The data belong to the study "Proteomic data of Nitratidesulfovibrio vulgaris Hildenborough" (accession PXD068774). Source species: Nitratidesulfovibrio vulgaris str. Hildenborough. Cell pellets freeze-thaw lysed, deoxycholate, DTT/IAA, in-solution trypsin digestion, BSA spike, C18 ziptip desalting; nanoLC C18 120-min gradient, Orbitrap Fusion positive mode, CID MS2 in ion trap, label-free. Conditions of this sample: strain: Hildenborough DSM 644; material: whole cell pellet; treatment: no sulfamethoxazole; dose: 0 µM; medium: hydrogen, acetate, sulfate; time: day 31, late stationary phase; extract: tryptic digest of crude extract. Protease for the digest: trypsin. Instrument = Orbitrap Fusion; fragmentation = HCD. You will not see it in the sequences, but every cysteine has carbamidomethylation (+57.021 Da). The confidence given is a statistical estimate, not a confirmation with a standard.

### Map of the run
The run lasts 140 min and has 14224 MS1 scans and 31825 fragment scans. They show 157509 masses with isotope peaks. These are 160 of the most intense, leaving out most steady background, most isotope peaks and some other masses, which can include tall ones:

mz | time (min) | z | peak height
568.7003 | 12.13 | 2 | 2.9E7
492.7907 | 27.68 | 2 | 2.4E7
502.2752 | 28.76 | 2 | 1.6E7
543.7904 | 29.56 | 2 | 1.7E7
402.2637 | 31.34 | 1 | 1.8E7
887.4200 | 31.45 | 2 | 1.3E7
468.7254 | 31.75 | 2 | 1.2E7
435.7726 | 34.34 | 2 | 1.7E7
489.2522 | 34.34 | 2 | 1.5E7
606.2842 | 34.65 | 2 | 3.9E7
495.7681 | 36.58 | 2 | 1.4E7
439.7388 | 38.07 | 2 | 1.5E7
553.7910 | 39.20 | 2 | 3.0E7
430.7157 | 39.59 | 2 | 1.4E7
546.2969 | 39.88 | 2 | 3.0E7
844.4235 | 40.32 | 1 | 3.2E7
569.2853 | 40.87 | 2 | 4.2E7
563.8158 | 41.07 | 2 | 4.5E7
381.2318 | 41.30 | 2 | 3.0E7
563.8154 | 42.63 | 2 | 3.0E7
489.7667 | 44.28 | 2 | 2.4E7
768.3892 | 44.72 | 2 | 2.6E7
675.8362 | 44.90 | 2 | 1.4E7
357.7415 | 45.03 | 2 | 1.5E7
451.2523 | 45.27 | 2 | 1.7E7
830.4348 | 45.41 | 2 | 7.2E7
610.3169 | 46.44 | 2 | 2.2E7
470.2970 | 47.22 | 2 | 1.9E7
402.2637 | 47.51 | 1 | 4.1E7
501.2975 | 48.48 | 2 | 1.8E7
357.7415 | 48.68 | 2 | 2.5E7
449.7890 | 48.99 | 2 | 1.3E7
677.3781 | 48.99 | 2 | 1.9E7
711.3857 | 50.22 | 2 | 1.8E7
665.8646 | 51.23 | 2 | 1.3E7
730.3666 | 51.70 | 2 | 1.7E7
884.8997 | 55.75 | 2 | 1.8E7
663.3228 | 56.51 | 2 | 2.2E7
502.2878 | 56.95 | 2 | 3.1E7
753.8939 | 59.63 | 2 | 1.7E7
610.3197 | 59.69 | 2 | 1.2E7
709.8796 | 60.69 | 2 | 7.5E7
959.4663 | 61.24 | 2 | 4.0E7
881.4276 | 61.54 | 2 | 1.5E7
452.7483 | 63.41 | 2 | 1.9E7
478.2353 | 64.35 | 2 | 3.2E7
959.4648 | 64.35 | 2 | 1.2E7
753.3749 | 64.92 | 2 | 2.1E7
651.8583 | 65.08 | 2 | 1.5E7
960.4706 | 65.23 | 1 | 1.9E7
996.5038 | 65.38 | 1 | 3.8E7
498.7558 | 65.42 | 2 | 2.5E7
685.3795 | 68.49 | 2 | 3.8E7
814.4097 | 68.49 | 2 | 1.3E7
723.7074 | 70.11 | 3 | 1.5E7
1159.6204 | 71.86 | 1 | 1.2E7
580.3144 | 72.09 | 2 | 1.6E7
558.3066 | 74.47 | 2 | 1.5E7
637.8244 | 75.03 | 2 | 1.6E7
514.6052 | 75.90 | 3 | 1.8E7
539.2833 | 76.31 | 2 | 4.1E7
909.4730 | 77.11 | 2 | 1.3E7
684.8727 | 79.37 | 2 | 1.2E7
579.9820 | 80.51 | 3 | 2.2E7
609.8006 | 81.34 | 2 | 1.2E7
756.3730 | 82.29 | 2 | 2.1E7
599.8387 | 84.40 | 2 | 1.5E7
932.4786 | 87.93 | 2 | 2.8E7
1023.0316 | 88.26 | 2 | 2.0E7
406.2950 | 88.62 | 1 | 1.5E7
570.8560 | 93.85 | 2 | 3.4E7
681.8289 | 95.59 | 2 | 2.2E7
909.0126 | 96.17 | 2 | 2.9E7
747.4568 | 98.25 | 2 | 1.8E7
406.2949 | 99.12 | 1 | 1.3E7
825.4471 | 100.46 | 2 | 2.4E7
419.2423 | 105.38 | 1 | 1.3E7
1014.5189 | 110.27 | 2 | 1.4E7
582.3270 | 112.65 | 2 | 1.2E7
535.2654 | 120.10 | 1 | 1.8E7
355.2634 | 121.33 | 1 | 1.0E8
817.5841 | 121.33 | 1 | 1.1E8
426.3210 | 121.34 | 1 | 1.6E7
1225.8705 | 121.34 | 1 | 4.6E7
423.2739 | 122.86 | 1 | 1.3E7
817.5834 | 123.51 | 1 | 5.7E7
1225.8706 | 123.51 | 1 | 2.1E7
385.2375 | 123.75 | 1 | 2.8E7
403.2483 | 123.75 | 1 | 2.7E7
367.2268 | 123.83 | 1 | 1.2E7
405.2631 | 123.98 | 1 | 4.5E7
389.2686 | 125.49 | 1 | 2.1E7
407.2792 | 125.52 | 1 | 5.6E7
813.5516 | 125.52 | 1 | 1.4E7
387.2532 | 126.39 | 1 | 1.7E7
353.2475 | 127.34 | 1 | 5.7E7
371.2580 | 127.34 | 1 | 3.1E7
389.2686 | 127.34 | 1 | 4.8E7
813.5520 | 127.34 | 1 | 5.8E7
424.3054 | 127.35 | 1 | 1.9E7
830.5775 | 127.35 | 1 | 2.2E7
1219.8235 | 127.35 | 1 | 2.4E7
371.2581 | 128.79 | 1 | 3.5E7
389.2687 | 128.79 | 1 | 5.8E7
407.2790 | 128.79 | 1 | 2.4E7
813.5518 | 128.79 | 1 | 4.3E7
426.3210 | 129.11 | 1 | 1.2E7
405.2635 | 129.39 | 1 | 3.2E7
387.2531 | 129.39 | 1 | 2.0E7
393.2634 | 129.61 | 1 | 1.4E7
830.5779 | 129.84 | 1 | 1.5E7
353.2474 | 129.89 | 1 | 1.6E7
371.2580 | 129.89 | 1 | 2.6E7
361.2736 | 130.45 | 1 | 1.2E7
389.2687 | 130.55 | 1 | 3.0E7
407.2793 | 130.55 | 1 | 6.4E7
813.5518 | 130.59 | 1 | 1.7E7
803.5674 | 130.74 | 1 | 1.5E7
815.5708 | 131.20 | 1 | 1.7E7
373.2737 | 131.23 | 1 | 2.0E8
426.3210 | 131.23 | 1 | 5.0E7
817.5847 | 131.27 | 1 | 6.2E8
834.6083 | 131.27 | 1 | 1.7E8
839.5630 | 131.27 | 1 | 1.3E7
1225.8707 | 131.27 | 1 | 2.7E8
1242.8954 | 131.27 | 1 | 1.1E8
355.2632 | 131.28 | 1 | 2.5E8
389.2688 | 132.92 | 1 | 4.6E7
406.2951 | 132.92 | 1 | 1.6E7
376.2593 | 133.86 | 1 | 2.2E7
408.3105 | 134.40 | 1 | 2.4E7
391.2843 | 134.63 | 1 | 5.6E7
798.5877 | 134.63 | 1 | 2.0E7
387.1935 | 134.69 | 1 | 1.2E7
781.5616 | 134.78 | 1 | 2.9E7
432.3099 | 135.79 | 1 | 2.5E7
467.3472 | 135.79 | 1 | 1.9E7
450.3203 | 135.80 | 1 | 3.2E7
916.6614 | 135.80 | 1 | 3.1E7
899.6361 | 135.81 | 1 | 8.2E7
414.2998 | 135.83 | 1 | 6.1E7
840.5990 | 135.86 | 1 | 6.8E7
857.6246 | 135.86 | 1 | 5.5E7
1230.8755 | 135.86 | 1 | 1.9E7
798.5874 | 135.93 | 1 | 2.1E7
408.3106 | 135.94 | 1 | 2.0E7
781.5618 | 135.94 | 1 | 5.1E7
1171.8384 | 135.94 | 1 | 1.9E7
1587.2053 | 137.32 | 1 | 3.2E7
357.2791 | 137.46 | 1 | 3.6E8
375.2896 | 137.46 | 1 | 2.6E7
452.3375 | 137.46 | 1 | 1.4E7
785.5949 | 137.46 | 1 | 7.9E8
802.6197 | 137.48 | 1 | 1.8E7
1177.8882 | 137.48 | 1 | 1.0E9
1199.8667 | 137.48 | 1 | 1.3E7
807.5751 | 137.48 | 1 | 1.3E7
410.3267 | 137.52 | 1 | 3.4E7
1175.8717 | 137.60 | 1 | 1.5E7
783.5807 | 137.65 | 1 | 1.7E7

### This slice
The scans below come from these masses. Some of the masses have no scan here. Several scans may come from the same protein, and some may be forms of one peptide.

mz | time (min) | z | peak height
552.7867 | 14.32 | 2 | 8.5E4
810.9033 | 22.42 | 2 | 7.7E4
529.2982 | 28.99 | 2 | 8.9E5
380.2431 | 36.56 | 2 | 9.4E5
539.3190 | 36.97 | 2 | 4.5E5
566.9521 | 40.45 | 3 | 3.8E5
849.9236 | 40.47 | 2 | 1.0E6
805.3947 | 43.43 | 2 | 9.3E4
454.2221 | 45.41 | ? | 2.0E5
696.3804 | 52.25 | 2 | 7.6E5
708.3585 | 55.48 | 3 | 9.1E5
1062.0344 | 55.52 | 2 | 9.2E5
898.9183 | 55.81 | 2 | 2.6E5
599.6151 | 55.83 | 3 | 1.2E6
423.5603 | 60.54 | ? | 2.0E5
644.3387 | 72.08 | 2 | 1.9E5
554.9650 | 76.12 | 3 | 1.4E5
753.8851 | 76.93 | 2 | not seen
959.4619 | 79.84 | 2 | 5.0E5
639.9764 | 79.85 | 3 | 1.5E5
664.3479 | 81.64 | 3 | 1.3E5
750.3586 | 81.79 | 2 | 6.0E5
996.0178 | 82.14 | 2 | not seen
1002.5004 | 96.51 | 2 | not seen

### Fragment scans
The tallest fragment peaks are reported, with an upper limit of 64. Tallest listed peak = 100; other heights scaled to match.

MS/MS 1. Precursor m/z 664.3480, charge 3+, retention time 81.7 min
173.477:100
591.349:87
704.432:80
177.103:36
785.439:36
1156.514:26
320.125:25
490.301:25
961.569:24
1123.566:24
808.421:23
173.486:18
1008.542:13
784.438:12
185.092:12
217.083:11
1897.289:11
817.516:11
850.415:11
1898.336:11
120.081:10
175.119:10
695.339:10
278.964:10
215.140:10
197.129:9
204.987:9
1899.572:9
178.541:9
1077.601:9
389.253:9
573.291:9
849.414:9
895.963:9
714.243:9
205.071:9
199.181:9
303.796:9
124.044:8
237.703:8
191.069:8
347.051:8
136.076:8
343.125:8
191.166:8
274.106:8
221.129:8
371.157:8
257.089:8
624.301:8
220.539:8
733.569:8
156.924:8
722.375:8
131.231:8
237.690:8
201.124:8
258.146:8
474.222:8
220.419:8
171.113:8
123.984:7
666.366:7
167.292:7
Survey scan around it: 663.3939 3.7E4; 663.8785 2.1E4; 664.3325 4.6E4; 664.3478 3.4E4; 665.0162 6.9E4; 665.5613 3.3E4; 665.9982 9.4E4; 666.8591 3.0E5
Ion assignments: y(5) = 591.349; y(6) = 704.432; b(13)-H2O = 1156.514; y(4) = 490.301; y(9) = 961.569; b(2) = 217.083; y(7) = 817.516; y(1) = 175.119; y(3) = 389.253; b(6) = 573.291; b(4)-H2O = 343.125; b(3) = 274.106; internal PSAD = 371.157; internal GSL = 258.146; b(5) = 474.222; y(13)^2 = 666.366
Leading candidate: SEGSLVSPSADGSLLTTITR
Confidence: high
Other contenders: n/a

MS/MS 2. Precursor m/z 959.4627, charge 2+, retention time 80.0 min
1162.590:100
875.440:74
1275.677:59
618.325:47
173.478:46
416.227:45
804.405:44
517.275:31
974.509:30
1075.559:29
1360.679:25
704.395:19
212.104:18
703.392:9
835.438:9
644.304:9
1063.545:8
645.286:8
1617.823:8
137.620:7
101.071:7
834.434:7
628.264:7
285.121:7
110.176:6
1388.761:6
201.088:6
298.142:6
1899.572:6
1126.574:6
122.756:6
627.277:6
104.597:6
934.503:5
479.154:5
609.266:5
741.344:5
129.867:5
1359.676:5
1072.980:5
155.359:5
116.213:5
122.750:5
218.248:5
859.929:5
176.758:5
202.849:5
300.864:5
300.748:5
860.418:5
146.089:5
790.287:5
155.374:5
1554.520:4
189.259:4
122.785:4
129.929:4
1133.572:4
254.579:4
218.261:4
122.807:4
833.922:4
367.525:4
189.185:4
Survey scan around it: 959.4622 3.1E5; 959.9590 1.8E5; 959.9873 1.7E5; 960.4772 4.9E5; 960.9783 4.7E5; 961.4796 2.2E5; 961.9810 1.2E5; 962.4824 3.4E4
Ion assignments: y(6) = 703.392; immonium Q = 101.071; y(7) = 834.434; b(2) = 201.088; y(12) = 1359.676; y(10) = 1133.572
Leading candidate: AEFPNPEAEVMPGQFVR
Confidence: fairly high
Other contenders: n/a
Apparently also in the isolation window: SSQNNLLSTVAWTTPSGR (2+, m/z 959.99): y(4) = 416.227; y(5) = 517.275; y(6) = 618.325; b(6) = 644.304; y(7) = 804.405; y(8) = 875.440; y(9) = 974.509; y(10) = 1075.559; y(11) = 1162.590; y(12) = 1275.677; y(13) = 1388.761

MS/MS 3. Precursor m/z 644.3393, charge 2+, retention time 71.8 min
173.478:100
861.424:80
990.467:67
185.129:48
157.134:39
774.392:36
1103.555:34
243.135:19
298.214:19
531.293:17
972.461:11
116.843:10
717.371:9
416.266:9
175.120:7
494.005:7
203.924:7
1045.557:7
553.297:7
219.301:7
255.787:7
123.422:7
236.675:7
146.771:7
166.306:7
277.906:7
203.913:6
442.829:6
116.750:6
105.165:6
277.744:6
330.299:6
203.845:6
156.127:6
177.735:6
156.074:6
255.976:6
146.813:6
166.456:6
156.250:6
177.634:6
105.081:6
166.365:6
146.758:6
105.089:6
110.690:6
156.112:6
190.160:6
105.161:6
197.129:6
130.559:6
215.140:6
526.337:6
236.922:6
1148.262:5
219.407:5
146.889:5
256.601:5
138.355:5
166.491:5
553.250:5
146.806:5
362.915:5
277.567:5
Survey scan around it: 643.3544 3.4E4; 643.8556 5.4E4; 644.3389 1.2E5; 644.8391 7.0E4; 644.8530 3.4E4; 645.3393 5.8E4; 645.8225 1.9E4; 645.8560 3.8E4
Ion assignments: y(8) = 861.424; y(9) = 990.467; b(2) = 185.129; a(2) = 157.134; y(7) = 774.392; y(10) = 1103.555; internal LE = 243.135; b(3) = 298.214; y(5) = 531.293; y(9)-H2O = 972.461; y(6) = 717.371; y(4) = 416.266; y(1) = 175.120; b(6)-H2O = 553.297; internal LE-CO = 215.140
Leading candidate: ALLESGWDVAAR
Confidence: high
Other contenders: n/a

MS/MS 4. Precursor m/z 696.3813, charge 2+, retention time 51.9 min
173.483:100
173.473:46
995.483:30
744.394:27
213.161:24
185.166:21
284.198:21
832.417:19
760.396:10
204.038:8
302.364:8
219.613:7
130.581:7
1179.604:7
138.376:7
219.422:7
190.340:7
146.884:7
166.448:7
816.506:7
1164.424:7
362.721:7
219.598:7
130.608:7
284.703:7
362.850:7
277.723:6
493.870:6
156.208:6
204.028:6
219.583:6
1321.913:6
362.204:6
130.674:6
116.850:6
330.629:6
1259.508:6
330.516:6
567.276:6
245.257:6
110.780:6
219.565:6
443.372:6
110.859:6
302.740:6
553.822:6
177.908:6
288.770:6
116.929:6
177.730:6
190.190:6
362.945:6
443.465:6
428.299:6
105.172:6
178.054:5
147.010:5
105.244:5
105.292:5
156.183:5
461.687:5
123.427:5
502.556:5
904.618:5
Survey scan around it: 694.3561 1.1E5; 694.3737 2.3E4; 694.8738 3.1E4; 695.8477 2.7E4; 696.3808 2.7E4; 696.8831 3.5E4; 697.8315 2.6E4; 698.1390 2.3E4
Ion assignments: y(9) = 995.483; b(2) = 213.161; a(2) = 185.166; b(3) = 284.198; y(8) = 832.417; y(11) = 1179.604; y(3) = 362.204
Leading candidate: VLALYADNAVSQK
Confidence: fairly high
Other contenders: n/a

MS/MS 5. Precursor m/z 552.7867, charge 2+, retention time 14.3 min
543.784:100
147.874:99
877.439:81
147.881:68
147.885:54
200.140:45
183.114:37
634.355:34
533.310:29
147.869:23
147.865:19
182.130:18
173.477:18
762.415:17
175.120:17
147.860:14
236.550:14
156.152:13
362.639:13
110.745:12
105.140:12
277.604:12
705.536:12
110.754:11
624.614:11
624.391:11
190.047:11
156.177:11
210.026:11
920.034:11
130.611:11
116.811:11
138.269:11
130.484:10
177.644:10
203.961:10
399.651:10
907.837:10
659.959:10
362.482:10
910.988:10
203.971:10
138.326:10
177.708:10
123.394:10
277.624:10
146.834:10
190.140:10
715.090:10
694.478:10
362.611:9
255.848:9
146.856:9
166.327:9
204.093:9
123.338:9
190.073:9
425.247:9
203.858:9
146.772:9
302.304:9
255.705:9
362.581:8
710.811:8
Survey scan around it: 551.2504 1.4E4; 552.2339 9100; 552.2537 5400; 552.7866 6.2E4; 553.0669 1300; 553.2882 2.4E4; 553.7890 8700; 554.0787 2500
Ion assignments: prec-H2O^2 = 543.784; y(8) = 877.439; a(2) = 200.140; y(6) = 634.355; y(5) = 533.310; y(7) = 762.415; y(1) = 175.120
Leading candidate: QVDQTTGTVR
Confidence: fairly high
Other contenders: n/a

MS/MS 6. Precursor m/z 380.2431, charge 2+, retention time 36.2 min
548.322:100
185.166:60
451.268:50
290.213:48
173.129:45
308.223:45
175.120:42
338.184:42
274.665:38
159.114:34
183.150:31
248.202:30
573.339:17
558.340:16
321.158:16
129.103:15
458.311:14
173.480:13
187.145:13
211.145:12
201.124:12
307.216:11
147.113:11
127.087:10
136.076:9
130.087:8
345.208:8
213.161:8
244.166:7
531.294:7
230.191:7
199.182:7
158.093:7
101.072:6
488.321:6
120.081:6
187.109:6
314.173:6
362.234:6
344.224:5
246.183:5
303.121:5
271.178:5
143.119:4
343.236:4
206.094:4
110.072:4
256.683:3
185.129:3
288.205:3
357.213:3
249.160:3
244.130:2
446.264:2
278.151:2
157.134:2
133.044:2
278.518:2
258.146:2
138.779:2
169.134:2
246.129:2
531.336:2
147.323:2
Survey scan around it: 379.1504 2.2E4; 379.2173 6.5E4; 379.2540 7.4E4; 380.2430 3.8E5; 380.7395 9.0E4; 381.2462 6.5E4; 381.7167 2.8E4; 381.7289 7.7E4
Ion assignments: -
Leading candidate: not identified

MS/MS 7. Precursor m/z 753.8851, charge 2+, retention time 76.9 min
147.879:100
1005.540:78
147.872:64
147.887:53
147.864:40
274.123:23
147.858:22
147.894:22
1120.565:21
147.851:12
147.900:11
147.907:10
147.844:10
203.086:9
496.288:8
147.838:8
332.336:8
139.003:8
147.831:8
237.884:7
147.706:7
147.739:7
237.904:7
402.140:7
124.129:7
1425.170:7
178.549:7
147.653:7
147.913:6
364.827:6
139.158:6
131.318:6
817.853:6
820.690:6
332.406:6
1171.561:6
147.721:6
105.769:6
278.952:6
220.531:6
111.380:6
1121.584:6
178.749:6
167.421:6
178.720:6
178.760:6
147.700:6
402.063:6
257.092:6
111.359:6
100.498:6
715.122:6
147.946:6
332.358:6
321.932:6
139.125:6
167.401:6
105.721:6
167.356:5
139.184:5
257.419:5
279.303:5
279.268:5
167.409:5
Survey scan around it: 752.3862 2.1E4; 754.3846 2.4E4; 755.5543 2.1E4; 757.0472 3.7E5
Ion assignments: y(9) = 1005.540; b(3) = 274.123; y(10) = 1120.565; b(2) = 203.086
Leading candidate: MAALDPEGLYATVR
Confidence: fairly high
Other contenders: n/a

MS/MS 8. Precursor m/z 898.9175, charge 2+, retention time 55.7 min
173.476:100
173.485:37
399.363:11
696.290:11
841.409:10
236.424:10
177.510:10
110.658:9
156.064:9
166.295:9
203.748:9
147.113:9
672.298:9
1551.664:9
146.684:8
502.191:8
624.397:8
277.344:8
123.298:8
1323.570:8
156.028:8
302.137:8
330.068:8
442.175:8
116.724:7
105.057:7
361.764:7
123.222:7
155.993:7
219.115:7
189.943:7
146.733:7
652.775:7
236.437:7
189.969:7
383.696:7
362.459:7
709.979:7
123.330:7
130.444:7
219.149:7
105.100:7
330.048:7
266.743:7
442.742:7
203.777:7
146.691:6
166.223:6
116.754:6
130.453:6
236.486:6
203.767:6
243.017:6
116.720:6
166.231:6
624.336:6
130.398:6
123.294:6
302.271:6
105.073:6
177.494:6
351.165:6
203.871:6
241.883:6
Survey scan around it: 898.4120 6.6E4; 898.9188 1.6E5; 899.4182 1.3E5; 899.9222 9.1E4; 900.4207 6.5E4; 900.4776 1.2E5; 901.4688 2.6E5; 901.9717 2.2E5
Ion assignments: b(13)-H2O^2 = 696.290; y(16)^2 = 841.409; y(1) = 147.113; b(6) = 672.298; b(15) = 1551.664; b(4) = 502.191; b(12)-H2O^2 = 652.775
Leading candidate: DRDDAVTEFDSASAAVK
Confidence: fairly high
Other contenders: n/a

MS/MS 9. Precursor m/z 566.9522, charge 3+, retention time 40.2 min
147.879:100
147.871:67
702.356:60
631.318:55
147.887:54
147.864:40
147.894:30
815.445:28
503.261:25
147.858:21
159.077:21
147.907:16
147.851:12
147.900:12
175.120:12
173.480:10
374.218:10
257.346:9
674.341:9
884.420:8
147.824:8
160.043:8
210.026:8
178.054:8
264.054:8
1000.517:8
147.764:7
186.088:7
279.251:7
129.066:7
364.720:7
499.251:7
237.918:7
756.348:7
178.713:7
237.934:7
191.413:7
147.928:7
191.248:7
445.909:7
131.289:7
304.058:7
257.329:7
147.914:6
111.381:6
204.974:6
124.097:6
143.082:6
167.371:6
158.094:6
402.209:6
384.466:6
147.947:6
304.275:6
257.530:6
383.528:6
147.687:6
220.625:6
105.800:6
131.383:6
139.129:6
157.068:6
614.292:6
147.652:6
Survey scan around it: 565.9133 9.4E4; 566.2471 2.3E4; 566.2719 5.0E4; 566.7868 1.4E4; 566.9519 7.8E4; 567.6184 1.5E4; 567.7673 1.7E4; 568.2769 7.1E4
Ion assignments: y(6) = 702.356; y(5) = 631.318; y(7) = 815.445; y(4) = 503.261; y(1) = 175.120; y(3) = 374.218; b(9) = 884.420; y(9) = 1000.517; b(5) = 499.251; b(8) = 756.348; b(2) = 143.082; y(1)-NH3 = 158.094; y(5)-NH3 = 614.292
Leading candidate: AALDQAEGQLAQEQAR
Confidence: high
Other contenders: n/a

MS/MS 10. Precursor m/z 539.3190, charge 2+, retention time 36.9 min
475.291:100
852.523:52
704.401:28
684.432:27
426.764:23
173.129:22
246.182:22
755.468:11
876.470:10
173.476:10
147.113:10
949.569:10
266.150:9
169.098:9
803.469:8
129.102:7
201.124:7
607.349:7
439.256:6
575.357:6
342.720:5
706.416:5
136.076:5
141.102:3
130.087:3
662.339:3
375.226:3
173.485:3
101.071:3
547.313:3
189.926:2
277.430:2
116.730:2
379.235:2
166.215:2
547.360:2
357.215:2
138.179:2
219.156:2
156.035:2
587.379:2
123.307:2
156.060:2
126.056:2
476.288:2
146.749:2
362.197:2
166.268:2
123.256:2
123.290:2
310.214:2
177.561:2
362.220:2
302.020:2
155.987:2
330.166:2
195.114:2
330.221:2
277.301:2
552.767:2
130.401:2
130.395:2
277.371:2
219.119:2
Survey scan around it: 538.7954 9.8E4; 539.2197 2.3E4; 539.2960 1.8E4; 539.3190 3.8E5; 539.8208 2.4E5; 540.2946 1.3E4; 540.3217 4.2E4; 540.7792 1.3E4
Ion assignments: y(9)^2 = 475.291; y(8) = 852.523; y(6) = 684.432; y(8)^2 = 426.764; y(2) = 246.182; y(7) = 755.468; y(1) = 147.113; y(9) = 949.569; internal APP = 266.150; internal AP = 169.098; y(1)-H2O = 129.102; internal PAPLVE = 607.349; internal PLVE = 439.256; internal PPAPLV = 575.357; y(6)^2 = 342.720; internal AP-CO = 141.102; y(1)-NH3 = 130.087; y(3) = 375.226; a(2) = 101.071; internal PAPL = 379.235; y(3)-H2O = 357.215; y(5) = 587.379; internal PPAPL = 476.288; internal PLV = 310.214; internal PP = 195.114
Leading candidate: GAPPAPLVEVK
Confidence: high
Other contenders: n/a

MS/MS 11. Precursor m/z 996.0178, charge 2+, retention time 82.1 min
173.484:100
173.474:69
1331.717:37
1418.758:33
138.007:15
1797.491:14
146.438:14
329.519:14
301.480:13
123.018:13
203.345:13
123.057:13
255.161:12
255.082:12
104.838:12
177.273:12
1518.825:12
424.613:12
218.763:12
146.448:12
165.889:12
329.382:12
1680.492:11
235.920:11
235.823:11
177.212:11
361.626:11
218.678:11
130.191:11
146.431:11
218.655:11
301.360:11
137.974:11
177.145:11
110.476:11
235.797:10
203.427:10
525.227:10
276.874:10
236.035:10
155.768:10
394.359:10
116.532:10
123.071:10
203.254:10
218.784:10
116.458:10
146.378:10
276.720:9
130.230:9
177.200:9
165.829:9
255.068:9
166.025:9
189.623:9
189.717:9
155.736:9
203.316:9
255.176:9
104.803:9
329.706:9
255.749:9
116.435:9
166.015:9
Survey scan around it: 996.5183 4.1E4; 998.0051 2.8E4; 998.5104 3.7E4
Ion assignments: y(13) = 1331.717; y(14) = 1418.758
Leading candidate: SEGSLVSPSADGSLLTTITR
Confidence: low
Other contenders: n/a

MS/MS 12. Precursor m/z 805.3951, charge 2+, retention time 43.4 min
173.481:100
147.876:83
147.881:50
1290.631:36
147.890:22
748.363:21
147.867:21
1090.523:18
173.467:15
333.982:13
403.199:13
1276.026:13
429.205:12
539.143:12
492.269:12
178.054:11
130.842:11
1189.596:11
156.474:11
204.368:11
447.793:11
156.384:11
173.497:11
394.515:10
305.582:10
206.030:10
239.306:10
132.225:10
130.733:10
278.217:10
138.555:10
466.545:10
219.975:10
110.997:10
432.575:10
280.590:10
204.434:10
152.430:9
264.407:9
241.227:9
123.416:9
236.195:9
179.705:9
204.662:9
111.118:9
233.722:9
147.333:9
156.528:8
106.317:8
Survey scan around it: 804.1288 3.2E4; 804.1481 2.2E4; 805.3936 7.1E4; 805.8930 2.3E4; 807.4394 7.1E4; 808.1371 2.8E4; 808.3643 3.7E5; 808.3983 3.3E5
Ion assignments: y(12) = 1290.631; y(7) = 748.363; y(10) = 1090.523; b(4)-H2O = 403.199; y(11) = 1189.596
Leading candidate: GYVTVNDLGQTTDAR
Confidence: fairly high
Other contenders: n/a

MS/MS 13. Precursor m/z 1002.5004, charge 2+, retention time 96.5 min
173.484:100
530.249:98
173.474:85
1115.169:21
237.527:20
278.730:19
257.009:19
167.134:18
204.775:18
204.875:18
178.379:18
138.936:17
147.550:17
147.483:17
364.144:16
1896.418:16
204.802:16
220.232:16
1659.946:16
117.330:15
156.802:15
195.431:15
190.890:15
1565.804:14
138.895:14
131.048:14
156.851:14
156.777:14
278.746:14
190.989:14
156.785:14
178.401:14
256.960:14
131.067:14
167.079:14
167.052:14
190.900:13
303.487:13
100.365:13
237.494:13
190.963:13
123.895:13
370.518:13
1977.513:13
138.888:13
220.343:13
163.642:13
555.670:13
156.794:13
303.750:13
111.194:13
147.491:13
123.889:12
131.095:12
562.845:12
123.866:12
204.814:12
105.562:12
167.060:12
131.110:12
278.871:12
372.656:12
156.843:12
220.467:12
Ion assignments: -
Leading candidate: unidentified

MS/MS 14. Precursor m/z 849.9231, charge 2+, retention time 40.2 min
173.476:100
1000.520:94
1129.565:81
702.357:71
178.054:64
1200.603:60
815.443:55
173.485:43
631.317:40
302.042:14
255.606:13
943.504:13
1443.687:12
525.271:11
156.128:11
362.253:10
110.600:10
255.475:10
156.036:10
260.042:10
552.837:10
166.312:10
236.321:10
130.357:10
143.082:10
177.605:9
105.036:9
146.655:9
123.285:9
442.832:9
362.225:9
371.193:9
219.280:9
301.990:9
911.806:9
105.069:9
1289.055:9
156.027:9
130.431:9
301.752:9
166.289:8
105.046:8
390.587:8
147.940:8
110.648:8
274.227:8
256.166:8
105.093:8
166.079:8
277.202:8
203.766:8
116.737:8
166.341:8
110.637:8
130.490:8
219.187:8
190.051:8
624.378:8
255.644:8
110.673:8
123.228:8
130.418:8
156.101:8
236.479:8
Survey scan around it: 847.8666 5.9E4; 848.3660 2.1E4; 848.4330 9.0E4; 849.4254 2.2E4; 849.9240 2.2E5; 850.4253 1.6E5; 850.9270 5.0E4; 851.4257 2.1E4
The same neutral mass as scan 9, in a different charge state and at about the same time. Recurring here: that scan's b(2), y(5), y(6), y(7) and y(9).
Ion assignments: y(9) = 1000.520; y(10) = 1129.565; y(6) = 702.357; y(11) = 1200.603; y(7) = 815.443; y(5) = 631.317; y(8) = 943.504; y(13) = 1443.687; b(2) = 143.082; b(4) = 371.193; b(3) = 256.166
Leading candidate: AALDQAEGQLAQEQAR
Confidence: high
Other contenders: n/a

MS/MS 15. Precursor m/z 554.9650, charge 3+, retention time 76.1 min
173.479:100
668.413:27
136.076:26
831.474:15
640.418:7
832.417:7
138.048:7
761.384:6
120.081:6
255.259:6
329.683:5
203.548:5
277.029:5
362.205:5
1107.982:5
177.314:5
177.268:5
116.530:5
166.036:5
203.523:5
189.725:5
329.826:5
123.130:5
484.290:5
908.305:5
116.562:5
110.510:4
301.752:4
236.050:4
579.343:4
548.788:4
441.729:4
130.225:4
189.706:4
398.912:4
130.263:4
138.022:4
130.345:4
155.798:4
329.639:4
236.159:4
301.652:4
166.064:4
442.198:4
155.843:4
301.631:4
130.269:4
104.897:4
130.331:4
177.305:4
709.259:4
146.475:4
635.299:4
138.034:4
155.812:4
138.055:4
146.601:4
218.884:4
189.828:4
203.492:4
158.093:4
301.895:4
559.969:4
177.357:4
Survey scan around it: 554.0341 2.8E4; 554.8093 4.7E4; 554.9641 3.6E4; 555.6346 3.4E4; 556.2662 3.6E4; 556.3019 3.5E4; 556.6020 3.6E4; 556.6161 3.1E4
Relative to scan 4, this peptide measures about 271.13 Da heavier. The peaks in common include scan 4's y(3) and y(8). Moved by the same mass: that scan's b(2) to 484.290 (b(4) here).
Ion assignments: b(6) = 668.413; immonium Y = 136.076; b(7) = 831.474; a(6) = 640.418; y(8) = 832.417; y(7) = 761.384; y(3) = 362.205; b(4) = 484.290
Leading candidate: DRVLALYADNAVSQK
Confidence: fairly high
Other contenders: n/a

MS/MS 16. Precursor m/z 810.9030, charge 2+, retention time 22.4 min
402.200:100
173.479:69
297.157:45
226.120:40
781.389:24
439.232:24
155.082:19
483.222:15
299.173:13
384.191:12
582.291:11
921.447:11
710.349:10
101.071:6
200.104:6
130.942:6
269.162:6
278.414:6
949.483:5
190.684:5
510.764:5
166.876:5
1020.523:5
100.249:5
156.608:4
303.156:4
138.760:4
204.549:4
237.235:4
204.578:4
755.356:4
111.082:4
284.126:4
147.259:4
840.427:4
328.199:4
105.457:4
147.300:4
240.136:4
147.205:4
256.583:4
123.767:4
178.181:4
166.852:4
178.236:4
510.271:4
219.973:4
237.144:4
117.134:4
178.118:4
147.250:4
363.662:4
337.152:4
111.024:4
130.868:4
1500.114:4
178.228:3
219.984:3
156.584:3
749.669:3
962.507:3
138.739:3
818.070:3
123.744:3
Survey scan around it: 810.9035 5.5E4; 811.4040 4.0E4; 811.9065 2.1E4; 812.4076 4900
Ion assignments: y(5) = 402.200; internal AQP = 297.157; internal PGA = 226.120; b(9) = 781.389; internal PAAAQ = 439.232; internal PAN[+0.9840]GAA = 483.222; b(3) = 299.173; y(5)-H2O = 384.191; b(6) = 582.291; b(8) = 710.349; immonium Q = 101.071; internal GAA = 200.104; b(11) = 949.483; b(12) = 1020.523; internal PAN[+0.9840] = 284.126; y(10) = 840.427; internal AAP = 240.136
Leading candidate: VAQPAN[+0.9840]GAAPAAAQPGAAS
Confidence: fairly high
Other contenders: n/a

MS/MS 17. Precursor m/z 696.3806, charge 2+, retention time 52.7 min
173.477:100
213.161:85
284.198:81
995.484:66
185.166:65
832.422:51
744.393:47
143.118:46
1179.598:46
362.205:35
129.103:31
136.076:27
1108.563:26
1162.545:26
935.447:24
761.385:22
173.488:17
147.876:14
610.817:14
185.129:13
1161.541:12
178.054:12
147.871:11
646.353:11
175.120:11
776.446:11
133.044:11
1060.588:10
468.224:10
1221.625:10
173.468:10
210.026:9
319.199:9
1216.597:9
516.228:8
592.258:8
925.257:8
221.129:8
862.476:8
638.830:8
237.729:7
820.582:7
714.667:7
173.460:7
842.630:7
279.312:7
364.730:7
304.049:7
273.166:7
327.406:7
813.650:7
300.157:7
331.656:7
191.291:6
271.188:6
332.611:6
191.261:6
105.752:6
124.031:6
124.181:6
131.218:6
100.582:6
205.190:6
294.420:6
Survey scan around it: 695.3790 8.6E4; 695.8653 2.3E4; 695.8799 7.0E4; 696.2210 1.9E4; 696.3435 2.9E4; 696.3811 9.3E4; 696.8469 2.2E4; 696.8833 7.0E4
Same precursor as scan 4. The peaks in common include scan 4's b(2), b(3), y(3), y(8), y(9) and y(11).
Ion assignments: b(2) = 213.161; b(3) = 284.198; y(9) = 995.484; a(2) = 185.166; y(8) = 832.422; y(11) = 1179.598; y(3) = 362.205; y(1)-H2O = 129.103; immonium Y = 136.076; y(10) = 1108.563; y(7) = 761.385; internal LA = 185.129; y(6) = 646.353
Leading candidate: VLALYADNAVSQK
Confidence: high
Other contenders: n/a

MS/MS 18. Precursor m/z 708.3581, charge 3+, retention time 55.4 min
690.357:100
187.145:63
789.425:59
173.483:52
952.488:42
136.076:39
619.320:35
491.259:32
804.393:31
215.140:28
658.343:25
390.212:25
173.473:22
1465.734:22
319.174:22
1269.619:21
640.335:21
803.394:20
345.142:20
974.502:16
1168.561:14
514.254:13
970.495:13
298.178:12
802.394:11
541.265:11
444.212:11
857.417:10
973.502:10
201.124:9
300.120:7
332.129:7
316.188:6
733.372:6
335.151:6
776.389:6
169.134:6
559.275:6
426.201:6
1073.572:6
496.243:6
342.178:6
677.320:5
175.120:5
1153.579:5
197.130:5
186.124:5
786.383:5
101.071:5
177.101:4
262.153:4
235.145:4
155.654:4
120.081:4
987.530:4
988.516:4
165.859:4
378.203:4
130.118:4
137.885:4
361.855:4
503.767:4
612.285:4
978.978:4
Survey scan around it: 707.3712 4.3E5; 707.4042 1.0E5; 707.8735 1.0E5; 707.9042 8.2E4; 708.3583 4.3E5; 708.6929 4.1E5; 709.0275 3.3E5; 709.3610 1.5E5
Ion assignments: y(7) = 690.357; a(2) = 187.145; y(8) = 789.425; y(9) = 952.488; immonium Y = 136.076; y(6) = 619.320; y(5) = 491.259; b(2) = 215.140; b(7) = 658.343; y(4) = 390.212; y(14) = 1465.734; y(3) = 319.174; y(12) = 1269.619; b(7)-H2O = 640.335; internal TAGD = 345.142; y(11) = 1168.561; internal PVTSE = 514.254; b(3)-H2O = 298.178; y(10)^2 = 541.265; internal VT = 201.124; b(3) = 316.188; y(14)^2 = 733.372; b(6) = 559.275; internal PVTSEY = 677.320; y(1) = 175.120; b(12)-H2O = 1153.579; b(2)-H2O = 197.130; immonium Q = 101.071; y(2) = 262.153
Leading candidate: TITAGDVPVTSEYVAQTAGSR
Confidence: high
Other contenders: n/a
Apparently also in the isolation window: AMEIIAEAEGQPR (2+, m/z 707.86): b(3) = 332.129; y(7) = 786.383; y(8) = 857.417; y(9) = 970.495

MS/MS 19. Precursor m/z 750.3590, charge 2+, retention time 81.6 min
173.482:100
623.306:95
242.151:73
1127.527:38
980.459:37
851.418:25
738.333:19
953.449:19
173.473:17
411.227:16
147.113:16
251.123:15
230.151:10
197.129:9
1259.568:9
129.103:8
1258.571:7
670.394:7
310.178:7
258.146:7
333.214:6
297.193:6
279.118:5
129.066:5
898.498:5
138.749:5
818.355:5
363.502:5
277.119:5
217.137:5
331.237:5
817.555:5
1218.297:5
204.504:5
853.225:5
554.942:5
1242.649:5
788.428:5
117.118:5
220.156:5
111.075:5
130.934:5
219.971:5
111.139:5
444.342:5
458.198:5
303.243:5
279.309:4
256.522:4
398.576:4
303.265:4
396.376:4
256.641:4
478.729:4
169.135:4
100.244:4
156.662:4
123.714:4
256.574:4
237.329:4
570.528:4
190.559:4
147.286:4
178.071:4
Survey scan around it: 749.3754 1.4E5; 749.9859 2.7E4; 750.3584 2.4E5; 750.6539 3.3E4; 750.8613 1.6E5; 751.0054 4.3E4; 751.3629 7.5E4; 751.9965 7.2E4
Ion assignments: y(5) = 623.306; b(3) = 242.151; y(9) = 1127.527; y(8) = 980.459; y(7) = 851.418; y(6) = 738.333; y(3) = 411.227; y(1) = 147.113; internal MF-CO = 251.123; y(10) M+1 = 1259.568; y(1)-H2O = 129.103; y(10) = 1258.571; y(2) = 310.178; internal MF = 279.118; b(2) = 129.066; internal FE = 277.119
Leading candidate: GALMFEIDPDTYK
Confidence: high
Other contenders: n/a

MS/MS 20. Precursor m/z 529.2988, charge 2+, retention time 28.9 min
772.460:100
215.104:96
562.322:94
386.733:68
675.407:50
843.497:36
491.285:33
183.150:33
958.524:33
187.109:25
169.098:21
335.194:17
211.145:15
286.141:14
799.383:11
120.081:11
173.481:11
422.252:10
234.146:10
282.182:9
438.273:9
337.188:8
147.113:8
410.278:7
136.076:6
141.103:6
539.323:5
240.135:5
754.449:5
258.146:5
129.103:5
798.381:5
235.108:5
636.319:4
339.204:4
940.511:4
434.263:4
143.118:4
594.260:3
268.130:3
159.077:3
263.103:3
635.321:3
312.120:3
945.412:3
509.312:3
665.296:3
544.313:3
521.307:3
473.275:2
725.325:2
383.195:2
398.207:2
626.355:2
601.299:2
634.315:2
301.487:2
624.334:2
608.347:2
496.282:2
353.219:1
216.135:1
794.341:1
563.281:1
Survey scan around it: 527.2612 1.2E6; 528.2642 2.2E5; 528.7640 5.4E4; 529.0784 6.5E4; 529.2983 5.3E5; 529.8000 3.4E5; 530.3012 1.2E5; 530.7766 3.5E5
Ion assignments: y(8) = 772.460; b(2) = 215.104; y(6) = 562.322; y(8)^2 = 386.733; y(7) = 675.407; y(9) = 843.497; y(5) = 491.285; internal PI-CO = 183.150; y(10) = 958.524; a(2) = 187.109; internal AP = 169.098; y(3) = 335.194; internal PI = 211.145; b(3) = 286.141; y(9)^2 = 422.252; y(2) = 234.146; internal API = 282.182; internal PIAGV = 438.273; y(1) = 147.113; internal AP-CO = 141.103; internal PIAGVT = 539.323; y(8)-H2O = 754.449; a(3) = 258.146; y(1)-H2O = 129.103; internal PIAG = 339.204; y(10)-H2O = 940.511; y(4) = 434.263; b(3)-H2O = 268.130; y(6)-H2O = 544.313; y(5)-H2O = 473.275; b(4) = 383.195; b(7) = 624.334; b(5) = 496.282; internal APIA = 353.219; y(2)-H2O = 216.135
Leading candidate: VDAPIAGVTSK
Confidence: high
Other contenders: n/a

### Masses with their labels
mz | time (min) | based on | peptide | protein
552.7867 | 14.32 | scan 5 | QVDQTTGTVR | Efflux transporter, RND family, MFP subunit (Q72G03)
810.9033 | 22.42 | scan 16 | VAQPAN[+0.9840]GAAPAAAQPGAAS | Efflux transporter, RND family, MFP subunit (Q72G03)
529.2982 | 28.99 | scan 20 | VDAPIAGVTSK | Efflux transporter, RND family, MFP subunit (Q72G03)
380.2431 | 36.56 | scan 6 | no label | -
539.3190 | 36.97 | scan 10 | GAPPAPLVEVK | Efflux transporter, RND family, MFP subunit (Q72G03)
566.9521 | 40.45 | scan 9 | AALDQAEGQLAQEQAR | Efflux transporter, RND family, MFP subunit (Q72G03)
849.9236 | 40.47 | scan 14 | AALDQAEGQLAQEQAR | Efflux transporter, RND family, MFP subunit (Q72G03)
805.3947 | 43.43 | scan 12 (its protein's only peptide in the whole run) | GYVTVNDLGQTTDAR | Pyridine nucleotide-disulfide oxidoreductase (Q725Y2) (rests on one peptide)
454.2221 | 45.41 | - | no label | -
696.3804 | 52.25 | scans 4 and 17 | VLALYADNAVSQK | Efflux transporter, RND family, MFP subunit (Q72G03)
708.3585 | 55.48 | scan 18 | TITAGDVPVTSEYVAQTAGSR | Efflux transporter, RND family, MFP subunit (Q72G03)
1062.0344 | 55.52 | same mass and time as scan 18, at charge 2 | TITAGDVPVTSEYVAQTAGSR | Efflux transporter, RND family, MFP subunit (Q72G03)
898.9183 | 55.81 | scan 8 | DRDDAVTEFDSASAAVK | Efflux transporter, RND family, MFP subunit (Q72G03)
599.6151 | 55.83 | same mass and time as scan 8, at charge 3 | DRDDAVTEFDSASAAVK | Efflux transporter, RND family, MFP subunit (Q72G03)
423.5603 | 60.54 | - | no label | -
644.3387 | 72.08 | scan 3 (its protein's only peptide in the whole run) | ALLESGWDVAAR | AB hydrolase-1 domain-containing protein (Q729W4) (rests on one peptide)
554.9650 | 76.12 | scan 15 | DRVLALYADNAVSQK | Efflux transporter, RND family, MFP subunit (Q72G03)
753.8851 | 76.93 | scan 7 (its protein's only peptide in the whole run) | MAALDPEGLYATVR | MEMO1 family protein DVU_2897 (Q727F8) (rests on one peptide)
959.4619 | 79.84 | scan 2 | AEFPNPEAEVMPGQFVR | Efflux transporter, RND family, MFP subunit (Q72G03)
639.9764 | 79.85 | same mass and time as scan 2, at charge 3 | AEFPNPEAEVMPGQFVR | Efflux transporter, RND family, MFP subunit (Q72G03)
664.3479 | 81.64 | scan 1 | SEGSLVSPSADGSLLTTITR | Efflux transporter, RND family, MFP subunit (Q72G03)
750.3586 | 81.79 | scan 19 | GALMFEIDPDTYK | Efflux transporter, RND family, MFP subunit (Q72G03)
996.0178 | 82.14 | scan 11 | SEGSLVSPSADGSLLTTITR (uncertain) | Efflux transporter, RND family, MFP subunit (Q72G03), if the peptide is right
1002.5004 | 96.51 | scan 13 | no label | -

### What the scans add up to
- Scans 1, 2, 4, 5, 8, 9, 10, 14, 15, 16, 17, 18, 19 and 20: 12 peptides of Efflux transporter, RND family, MFP subunit (DVU_0060, Q72G03). These scans cover residues 34-65, 91-119, 128-159, 177-187, 191-210, 268-277, 280-296 and 376-394 of its 394 residues. Scan 11 may belong here too.